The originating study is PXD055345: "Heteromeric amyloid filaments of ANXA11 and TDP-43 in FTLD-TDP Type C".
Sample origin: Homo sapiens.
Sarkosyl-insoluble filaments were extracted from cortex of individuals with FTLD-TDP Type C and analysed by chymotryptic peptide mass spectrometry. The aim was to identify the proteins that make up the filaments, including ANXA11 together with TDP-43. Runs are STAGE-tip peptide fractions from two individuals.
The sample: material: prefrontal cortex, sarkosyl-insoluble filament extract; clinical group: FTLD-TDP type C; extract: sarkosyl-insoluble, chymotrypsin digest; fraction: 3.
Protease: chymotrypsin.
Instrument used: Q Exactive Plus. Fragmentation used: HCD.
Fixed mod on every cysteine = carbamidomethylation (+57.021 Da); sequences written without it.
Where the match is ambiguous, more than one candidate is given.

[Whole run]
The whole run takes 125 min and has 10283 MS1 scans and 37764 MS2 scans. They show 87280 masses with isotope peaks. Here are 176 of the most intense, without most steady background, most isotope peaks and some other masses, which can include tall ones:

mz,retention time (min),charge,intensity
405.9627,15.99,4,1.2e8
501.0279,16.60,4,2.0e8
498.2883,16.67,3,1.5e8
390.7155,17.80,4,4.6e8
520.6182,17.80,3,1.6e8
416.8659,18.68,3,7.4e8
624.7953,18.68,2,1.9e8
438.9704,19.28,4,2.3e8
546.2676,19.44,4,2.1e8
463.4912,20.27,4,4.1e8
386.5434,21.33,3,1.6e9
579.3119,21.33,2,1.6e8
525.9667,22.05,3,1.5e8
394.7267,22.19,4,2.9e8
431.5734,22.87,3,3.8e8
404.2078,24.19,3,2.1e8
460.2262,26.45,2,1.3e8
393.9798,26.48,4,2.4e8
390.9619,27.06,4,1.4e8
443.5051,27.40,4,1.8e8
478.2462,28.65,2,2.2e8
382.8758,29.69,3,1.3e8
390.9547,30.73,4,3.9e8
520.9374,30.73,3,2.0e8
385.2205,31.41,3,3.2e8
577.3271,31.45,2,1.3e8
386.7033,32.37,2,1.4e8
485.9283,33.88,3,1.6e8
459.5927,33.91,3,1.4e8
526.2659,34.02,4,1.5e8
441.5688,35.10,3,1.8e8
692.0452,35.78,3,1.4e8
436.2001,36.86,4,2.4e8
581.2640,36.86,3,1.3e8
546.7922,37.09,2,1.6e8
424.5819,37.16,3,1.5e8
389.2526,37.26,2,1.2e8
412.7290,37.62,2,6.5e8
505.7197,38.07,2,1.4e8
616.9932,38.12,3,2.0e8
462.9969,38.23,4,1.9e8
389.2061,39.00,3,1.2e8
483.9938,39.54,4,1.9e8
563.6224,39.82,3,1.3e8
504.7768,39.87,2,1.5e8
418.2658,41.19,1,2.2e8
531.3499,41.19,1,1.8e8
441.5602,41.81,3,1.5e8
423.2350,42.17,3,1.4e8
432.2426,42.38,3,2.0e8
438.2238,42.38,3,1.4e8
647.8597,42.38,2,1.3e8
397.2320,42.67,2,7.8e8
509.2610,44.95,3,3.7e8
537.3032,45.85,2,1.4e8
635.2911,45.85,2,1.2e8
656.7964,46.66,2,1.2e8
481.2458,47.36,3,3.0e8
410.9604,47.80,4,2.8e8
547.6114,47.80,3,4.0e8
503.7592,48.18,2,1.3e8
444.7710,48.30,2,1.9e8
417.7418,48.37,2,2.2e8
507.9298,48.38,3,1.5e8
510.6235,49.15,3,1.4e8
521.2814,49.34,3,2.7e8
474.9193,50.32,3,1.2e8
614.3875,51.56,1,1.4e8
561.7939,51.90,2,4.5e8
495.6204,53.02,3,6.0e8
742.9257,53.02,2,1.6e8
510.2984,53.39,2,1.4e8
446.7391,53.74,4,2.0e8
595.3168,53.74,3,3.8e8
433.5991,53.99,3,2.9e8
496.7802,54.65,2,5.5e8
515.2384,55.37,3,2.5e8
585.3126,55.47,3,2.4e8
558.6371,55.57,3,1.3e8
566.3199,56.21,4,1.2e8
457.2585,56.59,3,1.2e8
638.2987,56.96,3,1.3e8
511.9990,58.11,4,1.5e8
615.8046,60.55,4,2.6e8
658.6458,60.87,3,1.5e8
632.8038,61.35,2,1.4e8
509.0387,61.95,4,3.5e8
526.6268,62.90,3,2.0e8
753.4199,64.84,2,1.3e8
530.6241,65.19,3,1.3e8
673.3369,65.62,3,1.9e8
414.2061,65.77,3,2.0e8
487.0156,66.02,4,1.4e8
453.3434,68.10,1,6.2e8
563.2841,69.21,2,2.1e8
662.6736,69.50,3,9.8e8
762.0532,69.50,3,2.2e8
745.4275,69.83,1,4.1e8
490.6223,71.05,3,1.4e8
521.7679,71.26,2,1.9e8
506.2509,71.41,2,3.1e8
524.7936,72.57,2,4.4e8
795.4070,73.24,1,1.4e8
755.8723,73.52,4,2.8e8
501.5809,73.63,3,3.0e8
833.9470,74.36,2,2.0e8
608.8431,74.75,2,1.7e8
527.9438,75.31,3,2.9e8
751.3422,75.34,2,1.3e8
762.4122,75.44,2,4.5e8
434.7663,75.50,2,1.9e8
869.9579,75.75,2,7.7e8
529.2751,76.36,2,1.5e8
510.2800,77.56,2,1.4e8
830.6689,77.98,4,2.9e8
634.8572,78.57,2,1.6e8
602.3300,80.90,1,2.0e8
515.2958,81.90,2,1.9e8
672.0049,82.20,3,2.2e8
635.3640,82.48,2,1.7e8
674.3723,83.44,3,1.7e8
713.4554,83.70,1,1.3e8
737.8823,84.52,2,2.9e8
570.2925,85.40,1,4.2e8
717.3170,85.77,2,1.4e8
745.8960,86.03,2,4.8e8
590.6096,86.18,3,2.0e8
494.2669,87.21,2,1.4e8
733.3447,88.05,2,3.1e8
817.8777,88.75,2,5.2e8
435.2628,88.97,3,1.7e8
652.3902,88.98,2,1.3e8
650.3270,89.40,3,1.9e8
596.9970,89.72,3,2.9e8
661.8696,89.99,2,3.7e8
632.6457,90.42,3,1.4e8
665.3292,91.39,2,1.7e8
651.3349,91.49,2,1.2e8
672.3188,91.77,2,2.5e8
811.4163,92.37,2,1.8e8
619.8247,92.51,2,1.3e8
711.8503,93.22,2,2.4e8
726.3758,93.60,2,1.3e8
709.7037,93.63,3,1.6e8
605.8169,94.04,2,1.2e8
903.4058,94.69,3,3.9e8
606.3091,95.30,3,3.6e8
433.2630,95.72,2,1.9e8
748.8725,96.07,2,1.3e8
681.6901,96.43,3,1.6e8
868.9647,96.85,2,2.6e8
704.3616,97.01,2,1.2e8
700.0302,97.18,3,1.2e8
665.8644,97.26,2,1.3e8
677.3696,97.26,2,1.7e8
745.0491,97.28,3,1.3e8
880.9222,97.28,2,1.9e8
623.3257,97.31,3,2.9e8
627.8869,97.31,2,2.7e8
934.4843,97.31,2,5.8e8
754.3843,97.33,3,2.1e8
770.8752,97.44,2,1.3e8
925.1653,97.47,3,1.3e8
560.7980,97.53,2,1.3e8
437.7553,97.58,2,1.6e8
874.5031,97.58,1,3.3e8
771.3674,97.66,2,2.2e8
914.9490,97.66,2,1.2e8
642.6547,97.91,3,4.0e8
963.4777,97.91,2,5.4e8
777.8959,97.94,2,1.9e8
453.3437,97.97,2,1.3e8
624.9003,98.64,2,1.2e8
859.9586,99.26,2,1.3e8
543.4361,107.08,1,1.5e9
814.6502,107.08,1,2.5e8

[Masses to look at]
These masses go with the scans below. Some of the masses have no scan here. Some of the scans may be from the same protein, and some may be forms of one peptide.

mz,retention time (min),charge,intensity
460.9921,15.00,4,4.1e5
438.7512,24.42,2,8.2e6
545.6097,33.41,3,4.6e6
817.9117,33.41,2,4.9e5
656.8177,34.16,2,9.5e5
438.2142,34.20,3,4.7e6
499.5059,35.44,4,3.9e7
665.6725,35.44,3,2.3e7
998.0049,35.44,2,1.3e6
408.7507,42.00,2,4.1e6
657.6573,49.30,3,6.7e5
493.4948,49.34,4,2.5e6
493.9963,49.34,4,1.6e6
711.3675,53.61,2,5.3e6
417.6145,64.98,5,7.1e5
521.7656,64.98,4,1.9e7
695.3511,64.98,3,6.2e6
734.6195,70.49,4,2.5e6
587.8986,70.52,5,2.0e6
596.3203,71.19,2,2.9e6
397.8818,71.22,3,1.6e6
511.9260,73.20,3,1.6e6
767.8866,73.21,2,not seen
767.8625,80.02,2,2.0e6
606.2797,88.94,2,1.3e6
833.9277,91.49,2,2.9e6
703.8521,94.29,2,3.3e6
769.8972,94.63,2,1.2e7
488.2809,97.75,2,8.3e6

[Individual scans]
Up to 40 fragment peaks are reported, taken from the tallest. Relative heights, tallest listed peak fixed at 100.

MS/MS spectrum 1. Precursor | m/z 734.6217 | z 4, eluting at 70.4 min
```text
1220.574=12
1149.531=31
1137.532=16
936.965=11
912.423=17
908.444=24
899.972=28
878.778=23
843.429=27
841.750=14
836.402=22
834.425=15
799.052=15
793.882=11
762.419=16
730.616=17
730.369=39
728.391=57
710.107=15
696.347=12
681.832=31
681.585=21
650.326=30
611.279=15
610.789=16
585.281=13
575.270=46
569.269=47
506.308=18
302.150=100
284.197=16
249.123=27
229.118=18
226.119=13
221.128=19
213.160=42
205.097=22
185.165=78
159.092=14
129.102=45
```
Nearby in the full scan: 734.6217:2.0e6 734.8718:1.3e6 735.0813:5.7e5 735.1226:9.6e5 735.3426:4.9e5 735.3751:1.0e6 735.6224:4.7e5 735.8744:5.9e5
Top candidate: VIAEKGLVCEERDVSLPQSEHKEPW
ID confidence: 90%
Not ruled out: none
Protein: Ganglioside-induced differentiation-associated protein 1-like 1 (GDAP1L1, Q96MZ0)
Matched peaks: 205.097 -> y1 +W, 302.150 -> y2 +P, 696.347 -> y5 +HKE, 912.423 -> y7 +SE, 1137.532 -> y9 +PQ, 569.269 -> y9++, 799.052 -> y20+++, 841.750 -> y21+++ +K, 908.444 -> y23+++ +AE, 681.585 -> y23++++, 213.160 -> b2 +VI, 284.197 -> b3 +A, 843.429 -> b15++, 899.972 -> b16++ +L, 878.778 -> b23+++, 834.425 -> b15-H2O++, 185.165 -> a2, 730.369 -> p-NH3++++, 226.119 -> int. PQ, 159.092 -> immonium W, 681.832 -> y23++++ 13C, 730.616 -> p-NH3++++ 13C

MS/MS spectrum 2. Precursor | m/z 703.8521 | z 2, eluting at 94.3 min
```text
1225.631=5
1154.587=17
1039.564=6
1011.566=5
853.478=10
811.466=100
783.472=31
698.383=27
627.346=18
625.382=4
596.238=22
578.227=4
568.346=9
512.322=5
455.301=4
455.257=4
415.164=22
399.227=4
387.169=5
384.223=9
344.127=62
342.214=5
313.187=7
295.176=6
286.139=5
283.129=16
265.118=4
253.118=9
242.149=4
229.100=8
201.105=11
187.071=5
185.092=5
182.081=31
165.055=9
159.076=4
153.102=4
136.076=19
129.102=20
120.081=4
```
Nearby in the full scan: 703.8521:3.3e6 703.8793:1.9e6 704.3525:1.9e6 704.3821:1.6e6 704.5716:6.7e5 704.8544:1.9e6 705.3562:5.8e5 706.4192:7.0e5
Top candidate: RELLDALPMDAY
ID confidence: 99%
Not ruled out: none
Protein: Ganglioside-induced differentiation-associated protein 1-like 1 (GDAP1L1, Q96MZ0)
Matched peaks: 182.081 -> y1 +Y, 253.118 -> y2 +A, 596.238 -> y5 +PMD, 512.322 -> b4, 627.346 -> b5 +D, 698.383 -> b6 +A, 811.466 -> b7 +L, 1039.564 -> b9 +PM, 1154.587 -> b10 +D, 1225.631 -> b11 +A, 578.227 -> y5-H2O, 783.472 -> a7, 1011.566 -> a9, 159.076 -> int. DA-CO, 187.071 -> int. DA, 201.105 -> int. PM-CO, 229.100 -> int. PM, 344.127 -> int. PMD, 415.164 -> int. PMDA, 136.076 -> immonium Y

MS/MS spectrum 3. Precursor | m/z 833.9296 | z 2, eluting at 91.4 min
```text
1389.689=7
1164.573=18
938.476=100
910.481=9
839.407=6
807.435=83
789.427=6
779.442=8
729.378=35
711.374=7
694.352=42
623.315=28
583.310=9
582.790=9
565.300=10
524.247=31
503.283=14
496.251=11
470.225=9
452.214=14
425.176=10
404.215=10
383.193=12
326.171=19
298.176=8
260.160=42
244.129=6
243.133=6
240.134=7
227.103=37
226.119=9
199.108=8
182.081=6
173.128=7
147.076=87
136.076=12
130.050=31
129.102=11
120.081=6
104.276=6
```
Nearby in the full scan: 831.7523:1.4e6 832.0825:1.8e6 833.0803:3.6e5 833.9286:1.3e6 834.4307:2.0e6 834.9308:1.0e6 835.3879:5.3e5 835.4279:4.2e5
Top candidate: TGEHVVALMPEVGSLQ
ID confidence: 99%
Not ruled out: none
Protein: Ganglioside-induced differentiation-associated protein 1-like 1 (GDAP1L1, Q96MZ0)
Matched peaks: 147.076 -> y1 +Q, 260.160 -> y2 +L, 404.215 -> y4 +GS, 503.283 -> y5 +V, 729.378 -> y7 +PE, 425.176 -> b4, 524.247 -> b5 +V, 623.315 -> b6 +V, 694.352 -> b7 +A, 807.435 -> b8 +L, 938.476 -> b9 +M, 1164.573 -> b11 +PE, 582.790 -> b11++, 130.050 -> y1-NH3, 243.133 -> y2-NH3, 711.374 -> y7-H2O, 789.427 -> b8-H2O, 1389.689 -> b14-H2O, 496.251 -> a5, 779.442 -> a8, 910.481 -> a9, 199.108 -> int. PE-CO, 226.119 -> int. VGS-H2O, 227.103 -> int. PE, 244.129 -> int. VGS, 326.171 -> int. PEV, 383.193 -> int. PEVG, 470.225 -> int. PEVGS, 583.310 -> int. PEVGSL

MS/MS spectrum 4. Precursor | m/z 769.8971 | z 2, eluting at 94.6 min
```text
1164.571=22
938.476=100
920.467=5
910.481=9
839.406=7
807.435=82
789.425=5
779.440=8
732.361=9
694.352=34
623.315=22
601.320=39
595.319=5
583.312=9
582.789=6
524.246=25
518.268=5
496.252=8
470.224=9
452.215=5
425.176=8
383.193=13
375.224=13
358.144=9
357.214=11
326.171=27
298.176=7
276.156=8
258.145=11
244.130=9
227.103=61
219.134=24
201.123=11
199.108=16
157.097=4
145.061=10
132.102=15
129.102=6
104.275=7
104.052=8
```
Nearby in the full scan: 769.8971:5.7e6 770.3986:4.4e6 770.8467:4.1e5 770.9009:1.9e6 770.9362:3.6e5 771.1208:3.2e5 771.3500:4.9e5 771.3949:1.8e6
Relative to scan 3, the neutral mass is about 128.07 Da lighter. Shared peaks include scan 3's b4, b5, b6, b7, b8, b9, b11 and b11++. Shifted by that mass: scan 3's y4 to 276.156 (y3 here), y5 to 375.224 (y4 here), y7 to 601.320 (y6 here).
Top candidate: TGEHVVALMPEVGSL
ID confidence: 99%
Not ruled out: none
Protein: Ganglioside-induced differentiation-associated protein 1-like 1 (GDAP1L1, Q96MZ0)
Matched peaks: 132.102 -> y1 +L, 219.134 -> y2 +S, 276.156 -> y3 +G, 375.224 -> y4 +V, 601.320 -> y6 +PE, 732.361 -> y7 +M, 425.176 -> b4, 524.246 -> b5 +V, 623.315 -> b6 +V, 694.352 -> b7 +A, 807.435 -> b8 +L, 938.476 -> b9 +M, 518.268 -> b10++ +P, 1164.571 -> b11 +E, 582.789 -> b11++, 201.123 -> y2-H2O, 258.145 -> y3-H2O, 357.214 -> y4-H2O, 583.312 -> y6-H2O, 789.425 -> b8-H2O, 920.467 -> b9-H2O, 496.252 -> a5, 595.319 -> a6, 779.440 -> a8, 910.481 -> a9, 129.102 -> int. VG-CO, 145.061 -> int. GS, 157.097 -> int. VG, 199.108 -> int. PE-CO, 227.103 -> int. PE, 244.130 -> int. VGS, 326.171 -> int. PEV, 358.144 -> int. MPE, 383.193 -> int. PEVG, 470.224 -> int. PEVGS, 104.052 -> immonium M

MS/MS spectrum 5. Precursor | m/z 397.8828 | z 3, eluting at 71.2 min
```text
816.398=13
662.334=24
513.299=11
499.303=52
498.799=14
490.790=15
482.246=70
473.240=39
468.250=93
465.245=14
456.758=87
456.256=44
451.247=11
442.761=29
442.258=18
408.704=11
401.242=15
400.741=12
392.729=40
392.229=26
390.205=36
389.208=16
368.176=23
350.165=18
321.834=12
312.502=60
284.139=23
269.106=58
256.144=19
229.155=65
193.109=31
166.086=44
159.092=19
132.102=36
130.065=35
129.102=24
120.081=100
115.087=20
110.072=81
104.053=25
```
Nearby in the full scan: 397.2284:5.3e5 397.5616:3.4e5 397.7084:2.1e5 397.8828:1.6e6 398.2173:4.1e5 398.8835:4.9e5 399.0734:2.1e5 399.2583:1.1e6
Top candidate: HMVKPSPWPL
ID confidence: 99%
Not ruled out: none
Protein: Cytochrome c oxidase subunit 3 (MT-CO3, P00414)
Matched peaks: 132.102 -> y1 +L, 229.155 -> y2 +P, 269.106 -> b2 +HM, 368.176 -> b3 +V, 389.208 -> b7++, 482.246 -> b8++ +W, 350.165 -> b3-H2O, 473.240 -> b8-H2O++, 104.053 -> immonium M, 110.072 -> immonium H, 159.092 -> immonium W

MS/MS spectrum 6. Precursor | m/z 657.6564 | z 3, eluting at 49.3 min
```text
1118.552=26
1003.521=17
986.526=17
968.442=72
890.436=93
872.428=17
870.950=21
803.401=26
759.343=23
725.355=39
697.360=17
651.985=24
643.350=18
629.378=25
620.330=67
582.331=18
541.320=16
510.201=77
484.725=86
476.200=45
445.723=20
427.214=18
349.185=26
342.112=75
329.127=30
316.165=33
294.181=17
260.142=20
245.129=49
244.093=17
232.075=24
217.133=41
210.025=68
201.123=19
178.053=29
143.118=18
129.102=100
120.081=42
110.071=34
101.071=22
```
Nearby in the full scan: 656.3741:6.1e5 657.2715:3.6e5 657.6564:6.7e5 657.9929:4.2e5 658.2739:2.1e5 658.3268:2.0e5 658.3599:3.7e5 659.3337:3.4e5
Top candidate: KGHTDSVQDISFDHSGKL
ID confidence: 90%
Not ruled out: none
Protein: Platelet-activating factor acetylhydrolase IB subunit beta (PAFAH1B1, P43034)
Matched peaks: 803.401 -> y7, 890.436 -> y8 +S, 445.723 -> y8++, 1003.521 -> y9 +I, 1118.552 -> y10 +D, 725.355 -> b7, 427.214 -> b8++ +Q, 968.442 -> b9 +D, 484.725 -> b9++, 872.428 -> y8-H2O, 697.360 -> a7, 651.985 -> p-NH3+++, 101.071 -> immonium Q, 110.071 -> immonium H, 120.081 -> immonium F

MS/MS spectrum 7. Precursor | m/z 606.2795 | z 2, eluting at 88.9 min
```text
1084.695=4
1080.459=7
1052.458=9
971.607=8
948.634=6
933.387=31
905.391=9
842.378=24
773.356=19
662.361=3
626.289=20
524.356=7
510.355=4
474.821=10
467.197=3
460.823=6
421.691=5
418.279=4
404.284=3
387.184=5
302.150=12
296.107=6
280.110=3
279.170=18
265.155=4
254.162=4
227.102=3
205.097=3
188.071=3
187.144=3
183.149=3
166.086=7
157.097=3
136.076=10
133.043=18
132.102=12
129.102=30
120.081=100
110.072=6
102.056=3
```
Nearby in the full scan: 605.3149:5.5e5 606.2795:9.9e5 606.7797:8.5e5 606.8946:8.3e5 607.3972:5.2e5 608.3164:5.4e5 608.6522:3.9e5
Top candidate: RPQEDFCFL
ID confidence: 99%
Not ruled out: none
Protein: Zinc finger CCCH-type antiviral protein 1 (ZC3HAV1, Q7Z2W4)
Matched peaks: 132.102 -> y1 +L, 279.170 -> y2 +F, 254.162 -> b2 +RP, 626.289 -> b5 +QED, 773.356 -> b6 +F, 387.184 -> b6++, 933.387 -> b7 +C, 467.197 -> b7++, 1080.459 -> b8 +F, 905.391 -> a7, 1052.458 -> a8, 102.056 -> immonium E, 120.081 -> immonium F, 133.043 -> immonium C(cam)

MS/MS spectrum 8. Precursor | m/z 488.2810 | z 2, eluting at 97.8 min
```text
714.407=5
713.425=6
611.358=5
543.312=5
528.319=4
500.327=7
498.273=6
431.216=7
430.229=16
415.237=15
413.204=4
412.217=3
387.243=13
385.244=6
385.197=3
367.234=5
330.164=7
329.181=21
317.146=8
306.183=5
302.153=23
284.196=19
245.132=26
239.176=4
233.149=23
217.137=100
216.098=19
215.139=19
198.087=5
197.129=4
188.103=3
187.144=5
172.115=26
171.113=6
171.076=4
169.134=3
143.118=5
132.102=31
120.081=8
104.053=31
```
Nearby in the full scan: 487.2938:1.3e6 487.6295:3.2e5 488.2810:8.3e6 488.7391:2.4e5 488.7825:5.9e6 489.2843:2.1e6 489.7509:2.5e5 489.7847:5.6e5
Top candidate: MLGLLTNTL
ID confidence: 98%
Not ruled out: none
Protein: Cytochrome c oxidase subunit 3 (MT-CO3, P00414)
Matched peaks: 132.102 -> y1 +L, 233.149 -> y2 +T, 245.132 -> b2 +ML, 302.153 -> b3 +G, 415.237 -> b4 +L, 528.319 -> b5 +L, 215.139 -> y2-H2O, 329.181 -> y3-H2O, 330.164 -> y3-NH3, 430.229 -> y4-H2O, 431.216 -> y4-NH3, 543.312 -> y5-H2O, 713.425 -> y7-H2O, 714.407 -> y7-NH3, 611.358 -> b6-H2O, 217.137 -> a2, 387.243 -> a4, 500.327 -> a5, 143.118 -> int. LG-CO, 171.113 -> int. LG, 188.103 -> int. TN-CO, 198.087 -> int. TN-H2O, 216.098 -> int. TN, 284.196 -> int. LGL, 317.146 -> int. TNT, 385.244 -> int. GLLT, 104.053 -> immonium M

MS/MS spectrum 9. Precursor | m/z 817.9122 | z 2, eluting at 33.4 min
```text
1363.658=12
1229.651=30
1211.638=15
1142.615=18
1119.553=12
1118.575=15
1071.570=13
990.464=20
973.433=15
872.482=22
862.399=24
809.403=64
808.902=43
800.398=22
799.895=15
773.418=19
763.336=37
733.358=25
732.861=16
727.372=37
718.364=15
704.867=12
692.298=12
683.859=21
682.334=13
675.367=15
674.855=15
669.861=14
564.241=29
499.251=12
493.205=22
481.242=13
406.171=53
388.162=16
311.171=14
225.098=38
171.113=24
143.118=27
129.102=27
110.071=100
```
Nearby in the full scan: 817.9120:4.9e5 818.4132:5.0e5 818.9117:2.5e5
Top candidate: GLTGSTKQVAQASHSY
ID confidence: 99%
Not ruled out: none
Protein: Protein SCO2 homolog, mitochondrial (SCO2, O43819)
Matched peaks: 406.171 -> y3 +HSY, 493.205 -> y4 +S, 564.241 -> y5 +A, 692.298 -> y6 +Q, 763.336 -> y7 +A, 862.399 -> y8 +V, 990.464 -> y9 +Q, 1363.658 -> y13, 682.334 -> y13++, 732.861 -> y14++ +T, 171.113 -> b2 +GL, 773.418 -> b8, 872.482 -> b9 +V, 1071.570 -> b11 +AQ, 1142.615 -> b12 +A, 1229.651 -> b13 +S, 683.859 -> b14++ +H, 727.372 -> b15++ +S, 388.162 -> y3-H2O, 973.433 -> y9-NH3, 311.171 -> b4-H2O, 499.251 -> b6-H2O, 1211.638 -> b13-H2O, 674.855 -> b14-H2O++, 718.364 -> b15-H2O++, 143.118 -> a2, 808.902 -> p-H2O++, 809.403 -> p-NH3++, 225.098 -> int. SH, 110.071 -> immonium H, 733.358 -> y14++ 13C

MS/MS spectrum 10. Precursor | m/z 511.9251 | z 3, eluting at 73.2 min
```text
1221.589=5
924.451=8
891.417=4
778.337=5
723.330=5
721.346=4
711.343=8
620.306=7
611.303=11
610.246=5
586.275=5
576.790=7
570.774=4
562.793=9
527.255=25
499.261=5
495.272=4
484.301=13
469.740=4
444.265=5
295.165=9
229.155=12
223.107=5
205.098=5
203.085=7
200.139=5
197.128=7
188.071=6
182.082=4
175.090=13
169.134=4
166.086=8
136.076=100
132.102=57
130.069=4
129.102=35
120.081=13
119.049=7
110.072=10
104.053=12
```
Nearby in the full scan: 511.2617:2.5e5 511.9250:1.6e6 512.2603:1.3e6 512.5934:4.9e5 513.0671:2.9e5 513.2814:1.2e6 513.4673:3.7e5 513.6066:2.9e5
Top candidate: MAKILEHDDVSYL
ID confidence: 99%
Not ruled out: none
Protein: Ganglioside-induced differentiation-associated protein 1-like 1 (GDAP1L1, Q96MZ0)
Matched peaks: 132.102 -> y1 +L, 295.165 -> y2 +Y, 203.085 -> b2 +MA, 444.265 -> b4 +KI, 469.740 -> b8++, 527.255 -> b9++ +D, 576.790 -> b10++ +V, 620.306 -> b11++ +S, 1221.589 -> b11-H2O, 611.303 -> b11-H2O++, 175.090 -> a2, 200.139 -> int. AK, 104.053 -> immonium M, 110.072 -> immonium H, 136.076 -> immonium Y

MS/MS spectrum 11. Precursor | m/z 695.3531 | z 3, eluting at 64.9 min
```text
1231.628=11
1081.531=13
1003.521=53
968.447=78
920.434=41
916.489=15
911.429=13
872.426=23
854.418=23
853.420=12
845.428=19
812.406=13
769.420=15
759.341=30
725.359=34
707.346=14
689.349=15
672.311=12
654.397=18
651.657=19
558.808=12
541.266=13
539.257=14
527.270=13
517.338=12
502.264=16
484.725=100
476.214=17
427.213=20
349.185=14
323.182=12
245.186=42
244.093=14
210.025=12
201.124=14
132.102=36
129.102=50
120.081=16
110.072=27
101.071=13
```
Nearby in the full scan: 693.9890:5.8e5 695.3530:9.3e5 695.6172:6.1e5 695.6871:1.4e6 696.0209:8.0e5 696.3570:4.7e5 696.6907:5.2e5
Compared with scan 6, the neutral mass is about 113.09 Da heavier. Recurring here: scan 6's b7, b8++, b9 and b9++. Moved by the same mass, divided by the ion's charge: that scan's y7 to 916.489 (y8 here), y8 to 1003.521 (y9 here), y8++ to 502.264 (y9++ here), y10 to 1231.628 (y11 here).
Top candidate: KGHTDSVQDISFDHSGKLL
ID confidence: 99%
Not ruled out: none
Protein: Platelet-activating factor acetylhydrolase IB subunit beta (PAFAH1B1, P43034)
Matched peaks: 132.102 -> y1 +L, 245.186 -> y2 +L, 517.338 -> y5 +SGK, 654.397 -> y6 +H, 769.420 -> y7 +D, 916.489 -> y8 +F, 1003.521 -> y9 +S, 502.264 -> y9++, 558.808 -> y10++ +I, 1231.628 -> y11 +D, 323.182 -> b3 +KGH, 539.257 -> b5 +TD, 725.359 -> b7 +SV, 853.420 -> b8 +Q, 427.213 -> b8++, 968.447 -> b9 +D, 484.725 -> b9++, 1081.531 -> b10 +I, 541.266 -> b10++, 920.434 -> b17++, 872.426 -> y16-H2O++, 707.346 -> b7-H2O, 476.214 -> b9-NH3++, 911.429 -> b17-H2O++, 689.349 -> p-H2O+++, 201.124 -> int. IS, 244.093 -> int. QD, 101.071 -> immonium Q, 110.072 -> immonium H, 120.081 -> immonium F

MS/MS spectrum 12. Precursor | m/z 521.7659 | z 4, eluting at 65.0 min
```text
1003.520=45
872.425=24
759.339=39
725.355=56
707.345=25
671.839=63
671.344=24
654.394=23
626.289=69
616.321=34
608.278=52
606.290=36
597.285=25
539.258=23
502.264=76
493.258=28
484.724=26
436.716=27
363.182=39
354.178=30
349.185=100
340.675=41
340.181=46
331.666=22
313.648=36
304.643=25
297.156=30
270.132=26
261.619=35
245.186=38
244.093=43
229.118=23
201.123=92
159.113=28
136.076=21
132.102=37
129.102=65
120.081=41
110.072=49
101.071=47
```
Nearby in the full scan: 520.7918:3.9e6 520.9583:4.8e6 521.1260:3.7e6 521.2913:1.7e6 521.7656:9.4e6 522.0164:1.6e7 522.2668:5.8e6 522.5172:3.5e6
Same neutral mass as scan 11, at another charge and at about the same time. Shared peaks include scan 11's b5, b7, b9++, y1, y2, y6, y9 and y9++.
Top candidate: KGHTDSVQDISFDHSGKLL
ID confidence: 99%
Not ruled out: none
Protein: Platelet-activating factor acetylhydrolase IB subunit beta (PAFAH1B1, P43034)
Matched peaks: 132.102 -> y1 +L, 245.186 -> y2 +L, 654.394 -> y6, 1003.520 -> y9 +SFD, 502.264 -> y9++, 616.321 -> y11++ +DI, 539.258 -> b5, 270.132 -> b5++, 626.289 -> b6 +S, 313.648 -> b6++, 725.355 -> b7 +V, 363.182 -> b7++, 484.724 -> b9++ +QD, 493.258 -> y9-H2O++, 671.344 -> y12-H2O++, 671.839 -> y12-NH3++, 872.425 -> y16-H2O++, 261.619 -> b5-NH3++, 608.278 -> b6-H2O, 304.643 -> b6-H2O++, 707.345 -> b7-H2O, 354.178 -> b7-H2O++, 201.123 -> int. IS, 229.118 -> int. DI, 244.093 -> int. QD, 101.071 -> immonium Q, 110.072 -> immonium H, 120.081 -> immonium F

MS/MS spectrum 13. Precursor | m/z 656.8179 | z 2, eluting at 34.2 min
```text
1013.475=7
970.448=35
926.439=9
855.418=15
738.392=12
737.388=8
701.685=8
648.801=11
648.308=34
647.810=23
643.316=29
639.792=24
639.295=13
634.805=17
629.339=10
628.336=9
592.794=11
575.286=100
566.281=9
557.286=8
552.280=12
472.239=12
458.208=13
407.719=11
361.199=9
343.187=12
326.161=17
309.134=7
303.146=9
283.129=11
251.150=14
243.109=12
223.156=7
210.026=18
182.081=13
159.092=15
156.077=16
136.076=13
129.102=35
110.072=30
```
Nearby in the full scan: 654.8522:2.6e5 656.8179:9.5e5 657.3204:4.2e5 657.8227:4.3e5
Top candidate: WRDVTRESTY
ID confidence: 99%
Not ruled out: none
Protein: Cytochrome c oxidase subunit 3 (MT-CO3, P00414)
Matched peaks: 182.081 -> y1 +Y, 283.129 -> y2 +T, 855.418 -> y7, 970.448 -> y8 +D, 343.187 -> b2 +WR, 557.286 -> b4 +DV, 407.719 -> b6++ +TR, 472.239 -> b7++ +E, 566.281 -> b9++ +ST, 326.161 -> b2-NH3, 926.439 -> b7-NH3, 1013.475 -> b8-NH3, 647.810 -> p-H2O++, 648.308 -> p-NH3++, 136.076 -> immonium Y, 159.092 -> immonium W

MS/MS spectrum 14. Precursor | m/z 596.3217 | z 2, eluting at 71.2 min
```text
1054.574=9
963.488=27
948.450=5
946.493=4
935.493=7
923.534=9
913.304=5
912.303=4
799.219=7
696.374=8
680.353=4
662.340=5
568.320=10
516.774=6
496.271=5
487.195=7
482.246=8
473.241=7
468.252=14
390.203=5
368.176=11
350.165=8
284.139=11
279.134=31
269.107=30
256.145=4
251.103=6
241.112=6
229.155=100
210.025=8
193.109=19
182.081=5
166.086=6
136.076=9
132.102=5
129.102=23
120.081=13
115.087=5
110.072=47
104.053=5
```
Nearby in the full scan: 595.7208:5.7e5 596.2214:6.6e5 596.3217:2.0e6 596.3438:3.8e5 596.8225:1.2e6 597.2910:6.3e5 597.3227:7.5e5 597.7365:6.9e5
The same neutral mass as scan 5, in a different charge state and at about the same time. Recurring here: that scan's b2, b3, b8++, y1 and y2.
Top candidate: HMVKPSPWPL
ID confidence: 99%
Not ruled out: none
Protein: Cytochrome c oxidase subunit 3 (MT-CO3, P00414)
Matched peaks: 132.102 -> y1 +L, 229.155 -> y2 +P, 696.374 -> y6, 923.534 -> y8 +VK, 1054.574 -> y9 +M, 269.107 -> b2 +HM, 368.176 -> b3 +V, 496.271 -> b4 +K, 680.353 -> b6 +PS, 963.488 -> b8 +PW, 482.246 -> b8++, 350.165 -> b3-H2O, 662.340 -> b6-H2O, 473.241 -> b8-H2O++, 241.112 -> a2, 935.493 -> a8, 256.145 -> int. PW-CO, 284.139 -> int. PW, 104.053 -> immonium M, 110.072 -> immonium H

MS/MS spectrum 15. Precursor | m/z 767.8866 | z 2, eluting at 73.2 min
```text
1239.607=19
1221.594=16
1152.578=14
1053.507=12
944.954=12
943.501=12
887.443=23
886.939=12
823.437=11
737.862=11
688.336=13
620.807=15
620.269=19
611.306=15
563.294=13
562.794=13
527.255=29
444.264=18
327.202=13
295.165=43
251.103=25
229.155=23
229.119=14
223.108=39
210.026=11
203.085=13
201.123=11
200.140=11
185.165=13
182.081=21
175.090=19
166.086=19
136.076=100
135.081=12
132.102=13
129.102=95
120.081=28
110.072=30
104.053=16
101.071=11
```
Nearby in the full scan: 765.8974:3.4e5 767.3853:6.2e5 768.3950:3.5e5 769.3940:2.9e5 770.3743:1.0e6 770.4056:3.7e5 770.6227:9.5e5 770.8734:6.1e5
Top candidate: MAKILEHDDVSYL as its M+1 isotope
ID confidence: 99%
Not ruled out: none
Protein: Ganglioside-induced differentiation-associated protein 1-like 1 (GDAP1L1, Q96MZ0)
Matched peaks: 132.102 -> y1 +L, 295.165 -> y2 +Y, 203.085 -> b2 +MA, 444.264 -> b4 +KI, 1053.507 -> b9, 527.255 -> b9++, 1152.578 -> b10 +V, 1239.607 -> b11 +S, 1221.594 -> b11-H2O, 611.306 -> b11-H2O++, 175.090 -> a2, 200.140 -> int. AK, 223.108 -> int. SY-CO, 251.103 -> int. SY, 104.053 -> immonium M, 110.072 -> immonium H, 136.076 -> immonium Y

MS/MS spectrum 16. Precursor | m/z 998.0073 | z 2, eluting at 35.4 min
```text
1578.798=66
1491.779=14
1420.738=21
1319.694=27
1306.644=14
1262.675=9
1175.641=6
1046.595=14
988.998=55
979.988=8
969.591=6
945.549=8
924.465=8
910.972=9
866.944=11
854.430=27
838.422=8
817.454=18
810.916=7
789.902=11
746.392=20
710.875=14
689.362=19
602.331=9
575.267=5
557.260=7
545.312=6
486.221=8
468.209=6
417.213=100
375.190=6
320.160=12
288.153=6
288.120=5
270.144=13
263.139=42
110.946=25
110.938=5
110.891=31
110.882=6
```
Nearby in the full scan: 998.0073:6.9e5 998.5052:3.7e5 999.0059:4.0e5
Top candidate: SSISEATGSETKKSGKPGPF
ID confidence: 99%
Not ruled out: none
Protein: Platelet-activating factor acetylhydrolase IB subunit beta (PAFAH1B1, P43034)
Matched peaks: 263.139 -> y2 +PF, 320.160 -> y3 +G, 417.213 -> y4 +P, 545.312 -> y5 +K, 602.331 -> y6 +G, 689.362 -> y7 +S, 817.454 -> y8 +K, 945.549 -> y9 +K, 1046.595 -> y10 +T, 1175.641 -> y11 +E, 1262.675 -> y12 +S, 1319.694 -> y13 +G, 1420.738 -> y14 +T, 710.875 -> y14++, 1491.779 -> y15 +A, 746.392 -> y15++, 810.916 -> y16++ +E, 854.430 -> y17++ +S, 910.972 -> y18++ +I, 288.153 -> b3 +SSI, 375.190 -> b4 +S, 575.267 -> b6 +EA, 1306.644 -> b13, 1578.798 -> b16 +SGK, 789.902 -> b16++, 838.422 -> b17++ +P, 866.944 -> b18++ +G, 270.144 -> b3-H2O, 486.221 -> b5-H2O, 557.260 -> b6-H2O, 988.998 -> p-H2O++, 288.120 -> int. SEA

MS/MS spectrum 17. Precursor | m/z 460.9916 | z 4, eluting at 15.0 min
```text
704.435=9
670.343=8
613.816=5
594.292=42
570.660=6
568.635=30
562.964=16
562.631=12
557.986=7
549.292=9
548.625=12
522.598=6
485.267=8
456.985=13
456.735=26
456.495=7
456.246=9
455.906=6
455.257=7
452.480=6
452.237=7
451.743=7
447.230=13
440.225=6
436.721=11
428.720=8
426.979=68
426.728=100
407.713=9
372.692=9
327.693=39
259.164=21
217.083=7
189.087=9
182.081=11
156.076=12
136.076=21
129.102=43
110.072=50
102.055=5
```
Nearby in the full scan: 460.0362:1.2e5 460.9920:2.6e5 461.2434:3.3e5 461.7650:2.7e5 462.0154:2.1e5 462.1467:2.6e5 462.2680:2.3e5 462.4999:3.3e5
Top candidate: GRSRSAEQISDSVRRH
ID confidence: 90%
Not ruled out: none
Protein: Protein SCO2 homolog, mitochondrial (SCO2, O43819)
Matched peaks: 156.076 -> y1 +H, 327.693 -> y5++, 428.720 -> y7++ +SD, 485.267 -> y8++ +I, 549.292 -> y9++ +Q, 613.816 -> y10++ +E, 407.713 -> y14++++, 372.692 -> b7++, 436.721 -> b8++ +Q, 594.292 -> b11++ +ISD, 562.631 -> b15+++, 456.495 -> p-H2O++++, 456.735 -> p-NH3++++, 102.055 -> immonium E, 110.072 -> immonium H, 456.985 -> p-NH3++++ 13C, 562.964 -> b15+++ 13C

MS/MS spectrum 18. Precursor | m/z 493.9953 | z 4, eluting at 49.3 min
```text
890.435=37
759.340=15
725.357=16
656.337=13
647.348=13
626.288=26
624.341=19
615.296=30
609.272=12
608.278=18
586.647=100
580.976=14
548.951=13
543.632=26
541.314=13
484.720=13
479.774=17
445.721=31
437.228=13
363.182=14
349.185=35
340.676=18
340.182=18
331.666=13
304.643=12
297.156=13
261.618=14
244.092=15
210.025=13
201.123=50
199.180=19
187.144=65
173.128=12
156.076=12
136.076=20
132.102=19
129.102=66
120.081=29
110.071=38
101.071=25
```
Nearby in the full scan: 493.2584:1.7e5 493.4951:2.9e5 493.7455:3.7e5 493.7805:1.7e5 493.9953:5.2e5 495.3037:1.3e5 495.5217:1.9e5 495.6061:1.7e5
Top candidate: KGHTDSVQDISFDHSGKL as its M+2 isotope
ID confidence: 90%
Not ruled out: none
Protein: Platelet-activating factor acetylhydrolase IB subunit beta (PAFAH1B1, P43034)
Matched peaks: 132.102 -> y1 +L, 541.314 -> y5, 656.337 -> y6 +D, 890.435 -> y8 +SF, 445.721 -> y8++, 626.288 -> b6, 725.357 -> b7 +V, 363.182 -> b7++, 484.720 -> b9++ +QD, 615.296 -> y11-NH3++, 261.618 -> b5-NH3++, 608.278 -> b6-H2O, 304.643 -> b6-H2O++, 101.071 -> immonium Q, 110.071 -> immonium H, 120.081 -> immonium F

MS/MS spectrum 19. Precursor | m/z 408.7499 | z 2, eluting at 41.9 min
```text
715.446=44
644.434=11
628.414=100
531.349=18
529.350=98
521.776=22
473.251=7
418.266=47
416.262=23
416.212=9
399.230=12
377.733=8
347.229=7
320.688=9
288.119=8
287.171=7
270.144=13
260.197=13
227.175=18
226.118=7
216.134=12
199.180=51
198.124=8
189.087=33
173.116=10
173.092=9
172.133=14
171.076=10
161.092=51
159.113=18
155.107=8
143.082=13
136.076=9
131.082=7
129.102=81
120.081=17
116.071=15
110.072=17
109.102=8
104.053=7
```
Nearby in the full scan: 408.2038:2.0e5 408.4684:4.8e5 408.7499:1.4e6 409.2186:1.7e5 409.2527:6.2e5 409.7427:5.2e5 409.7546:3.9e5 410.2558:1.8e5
Top candidate: TSVLRAGL
ID confidence: 75%
Not ruled out: TSVIRLQ (10%)
Matched peaks (best match): 416.262 -> y4, 529.350 -> y5 +L, 628.414 -> y6 +V, 715.446 -> y7 +S, 189.087 -> b2 +TS, 171.076 -> b2-H2O, 270.144 -> b3-H2O, 161.092 -> a2

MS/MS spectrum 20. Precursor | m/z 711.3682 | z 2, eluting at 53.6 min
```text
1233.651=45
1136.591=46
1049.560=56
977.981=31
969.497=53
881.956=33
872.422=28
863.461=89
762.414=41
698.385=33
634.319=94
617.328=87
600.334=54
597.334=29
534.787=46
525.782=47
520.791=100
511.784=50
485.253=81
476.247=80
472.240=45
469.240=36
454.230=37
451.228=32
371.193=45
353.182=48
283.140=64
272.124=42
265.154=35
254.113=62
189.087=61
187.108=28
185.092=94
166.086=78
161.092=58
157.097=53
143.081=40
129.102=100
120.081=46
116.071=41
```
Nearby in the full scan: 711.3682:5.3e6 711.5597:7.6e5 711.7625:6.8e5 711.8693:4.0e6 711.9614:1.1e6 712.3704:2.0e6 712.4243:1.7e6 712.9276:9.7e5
Top candidate: STPSSVTKPANSVF
ID confidence: 99%
Not ruled out: none
Protein: Zinc finger CCCH-type antiviral protein 1 (ZC3HAV1, Q7Z2W4)
Matched peaks: 166.086 -> y1 +F, 265.154 -> y2 +V, 634.319 -> y6, 762.414 -> y7 +K, 863.461 -> y8 +T, 1049.560 -> y10 +SV, 1136.591 -> y11 +S, 1233.651 -> y12 +P, 617.328 -> y12++, 189.087 -> b2 +ST, 161.092 -> a2, 254.113 -> int. PSS-H2O, 272.124 -> int. PSS, 283.140 -> int. PAN, 371.193 -> int. PSSV, 469.240 -> int. PANSV, 472.240 -> int. PSSVT, 600.334 -> int. PSSVTK, 120.081 -> immonium F

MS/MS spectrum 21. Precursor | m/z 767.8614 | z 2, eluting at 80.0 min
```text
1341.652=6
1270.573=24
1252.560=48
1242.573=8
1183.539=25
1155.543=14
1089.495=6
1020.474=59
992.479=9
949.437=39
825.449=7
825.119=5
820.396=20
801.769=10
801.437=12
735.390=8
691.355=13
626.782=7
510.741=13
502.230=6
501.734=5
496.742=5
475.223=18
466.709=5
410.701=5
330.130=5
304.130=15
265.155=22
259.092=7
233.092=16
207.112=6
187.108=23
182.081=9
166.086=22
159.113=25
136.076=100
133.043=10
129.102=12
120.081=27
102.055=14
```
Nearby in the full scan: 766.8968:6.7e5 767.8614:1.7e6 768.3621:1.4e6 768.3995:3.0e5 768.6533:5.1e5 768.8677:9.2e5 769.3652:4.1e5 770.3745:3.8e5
Top candidate: LRSNGYEEAYSVF
ID confidence: 99%
Not ruled out: none
Protein: Platelet-activating factor acetylhydrolase IB subunit beta (PAFAH1B1, P43034)
Matched peaks: 166.086 -> y1 +F, 265.155 -> y2 +V, 691.355 -> b6, 820.396 -> b7 +E, 410.701 -> b7++, 949.437 -> b8 +E, 475.223 -> b8++, 1020.474 -> b9 +A, 510.741 -> b9++, 1183.539 -> b10 +Y, 1270.573 -> b11 +S, 466.709 -> b8-NH3++, 501.734 -> b9-H2O++, 502.230 -> b9-NH3++, 1252.560 -> b11-H2O, 626.782 -> b11-H2O++, 992.479 -> a9, 1155.543 -> a10, 1242.573 -> a11, 159.113 -> int. SV-CO, 187.108 -> int. SV, 259.092 -> int. EE, 330.130 -> int. EEA, 102.055 -> immonium E, 120.081 -> immonium F, 136.076 -> immonium Y

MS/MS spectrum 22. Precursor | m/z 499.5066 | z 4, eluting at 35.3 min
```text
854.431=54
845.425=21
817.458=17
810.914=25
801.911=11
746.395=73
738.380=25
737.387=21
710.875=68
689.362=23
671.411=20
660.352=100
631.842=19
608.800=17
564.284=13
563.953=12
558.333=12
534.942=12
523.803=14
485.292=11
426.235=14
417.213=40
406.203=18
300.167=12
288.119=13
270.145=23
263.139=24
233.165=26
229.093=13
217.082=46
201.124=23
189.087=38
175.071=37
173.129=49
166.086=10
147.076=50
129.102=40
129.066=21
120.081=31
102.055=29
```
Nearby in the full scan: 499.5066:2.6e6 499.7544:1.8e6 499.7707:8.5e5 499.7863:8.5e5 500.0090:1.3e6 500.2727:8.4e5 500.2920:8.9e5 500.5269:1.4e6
Same neutral mass as scan 16, at another charge and at about the same time. Recurring here: that scan's y2, y4, y7, y8, y14++, y15++, y16++ and y17++.
Top candidate: SSISEATGSETKKSGKPGPF
ID confidence: 99%
Not ruled out: none
Protein: Platelet-activating factor acetylhydrolase IB subunit beta (PAFAH1B1, P43034)
Matched peaks: 166.086 -> y1 +F, 263.139 -> y2 +P, 417.213 -> y4 +PG, 689.362 -> y7 +SGK, 817.458 -> y8 +K, 523.803 -> y10++ +TK, 631.842 -> y12++ +SE, 660.352 -> y13++ +G, 710.875 -> y14++ +T, 746.395 -> y15++ +A, 810.914 -> y16++ +E, 854.431 -> y17++ +S, 175.071 -> b2 +SS, 737.387 -> y15-H2O++, 801.911 -> y16-H2O++, 845.425 -> y17-H2O++, 270.145 -> b3-H2O, 147.076 -> a2, 173.129 -> int. SI-CO, 189.087 -> int. SE-CO, 201.124 -> int. SI, 217.082 -> int. SE, 288.119 -> int. SEA, 102.055 -> immonium E, 120.081 -> immonium F

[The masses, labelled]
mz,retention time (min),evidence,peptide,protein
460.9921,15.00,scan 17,GRSRSAEQISDSVRRH,SCO2
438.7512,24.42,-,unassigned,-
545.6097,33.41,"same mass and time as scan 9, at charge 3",GLTGSTKQVAQASHSY,SCO2
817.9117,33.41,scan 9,GLTGSTKQVAQASHSY,SCO2
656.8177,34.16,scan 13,WRDVTRESTY,MT-CO3
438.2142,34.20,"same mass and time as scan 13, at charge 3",WRDVTRESTY,MT-CO3
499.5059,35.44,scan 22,SSISEATGSETKKSGKPGPF,PAFAH1B1
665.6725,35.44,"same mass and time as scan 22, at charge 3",SSISEATGSETKKSGKPGPF,PAFAH1B1
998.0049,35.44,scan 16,SSISEATGSETKKSGKPGPF,PAFAH1B1
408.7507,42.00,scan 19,TSVLRAGL (uncertain),-
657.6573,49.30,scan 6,KGHTDSVQDISFDHSGKL,PAFAH1B1
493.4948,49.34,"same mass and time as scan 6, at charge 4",KGHTDSVQDISFDHSGKL,PAFAH1B1
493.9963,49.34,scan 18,KGHTDSVQDISFDHSGKL as its M+2 isotope,PAFAH1B1
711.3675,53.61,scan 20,STPSSVTKPANSVF,ZC3HAV1
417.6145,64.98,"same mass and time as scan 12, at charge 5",KGHTDSVQDISFDHSGKLL,PAFAH1B1
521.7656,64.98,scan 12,KGHTDSVQDISFDHSGKLL,PAFAH1B1
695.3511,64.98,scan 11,KGHTDSVQDISFDHSGKLL,PAFAH1B1
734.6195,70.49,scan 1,VIAEKGLVCEERDVSLPQSEHKEPW,GDAP1L1
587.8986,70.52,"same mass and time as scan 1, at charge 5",VIAEKGLVCEERDVSLPQSEHKEPW,GDAP1L1
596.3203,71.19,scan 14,HMVKPSPWPL,MT-CO3
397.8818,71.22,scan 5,HMVKPSPWPL,MT-CO3
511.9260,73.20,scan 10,MAKILEHDDVSYL,GDAP1L1
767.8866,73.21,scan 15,MAKILEHDDVSYL as its M+1 isotope,GDAP1L1
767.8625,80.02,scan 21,LRSNGYEEAYSVF,PAFAH1B1
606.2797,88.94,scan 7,RPQEDFCFL,ZC3HAV1
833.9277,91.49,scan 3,TGEHVVALMPEVGSLQ,GDAP1L1
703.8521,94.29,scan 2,RELLDALPMDAY,GDAP1L1
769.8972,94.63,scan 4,TGEHVVALMPEVGSL,GDAP1L1
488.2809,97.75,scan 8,MLGLLTNTL,MT-CO3

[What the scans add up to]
- Scans 1, 2, 3, 4, 10 and 15: 5 peptides of Ganglioside-induced differentiation-associated protein 1-like 1 (GDAP1L1, Q96MZ0). These scans cover residues 64-88, 123-138, 146-157 and 215-227 of its 367 residues.
- Scans 5, 8, 13 and 14: 3 peptides of Cytochrome c oxidase subunit 3 (MT-CO3, P00414). These scans cover residues 9-18, 44-52 and 58-67 of its 261 residues.
- Scans 6, 11, 12, 16, 18, 21 and 22: 4 peptides of Platelet-activating factor acetylhydrolase IB subunit beta (PAFAH1B1, P43034). These scans cover residues 19-31, 147-165 and 291-310 of its 410 residues.
- Scans 7 and 20: 2 peptides of Zinc finger CCCH-type antiviral protein 1 (ZC3HAV1, Q7Z2W4). These scans cover residues 590-603 and 715-723 of its 902 residues.
- Scans 9 and 17: 2 peptides of Protein SCO2 homolog, mitochondrial (SCO2, O43819). These scans cover residues 190-205 and 242-257 of its 266 residues.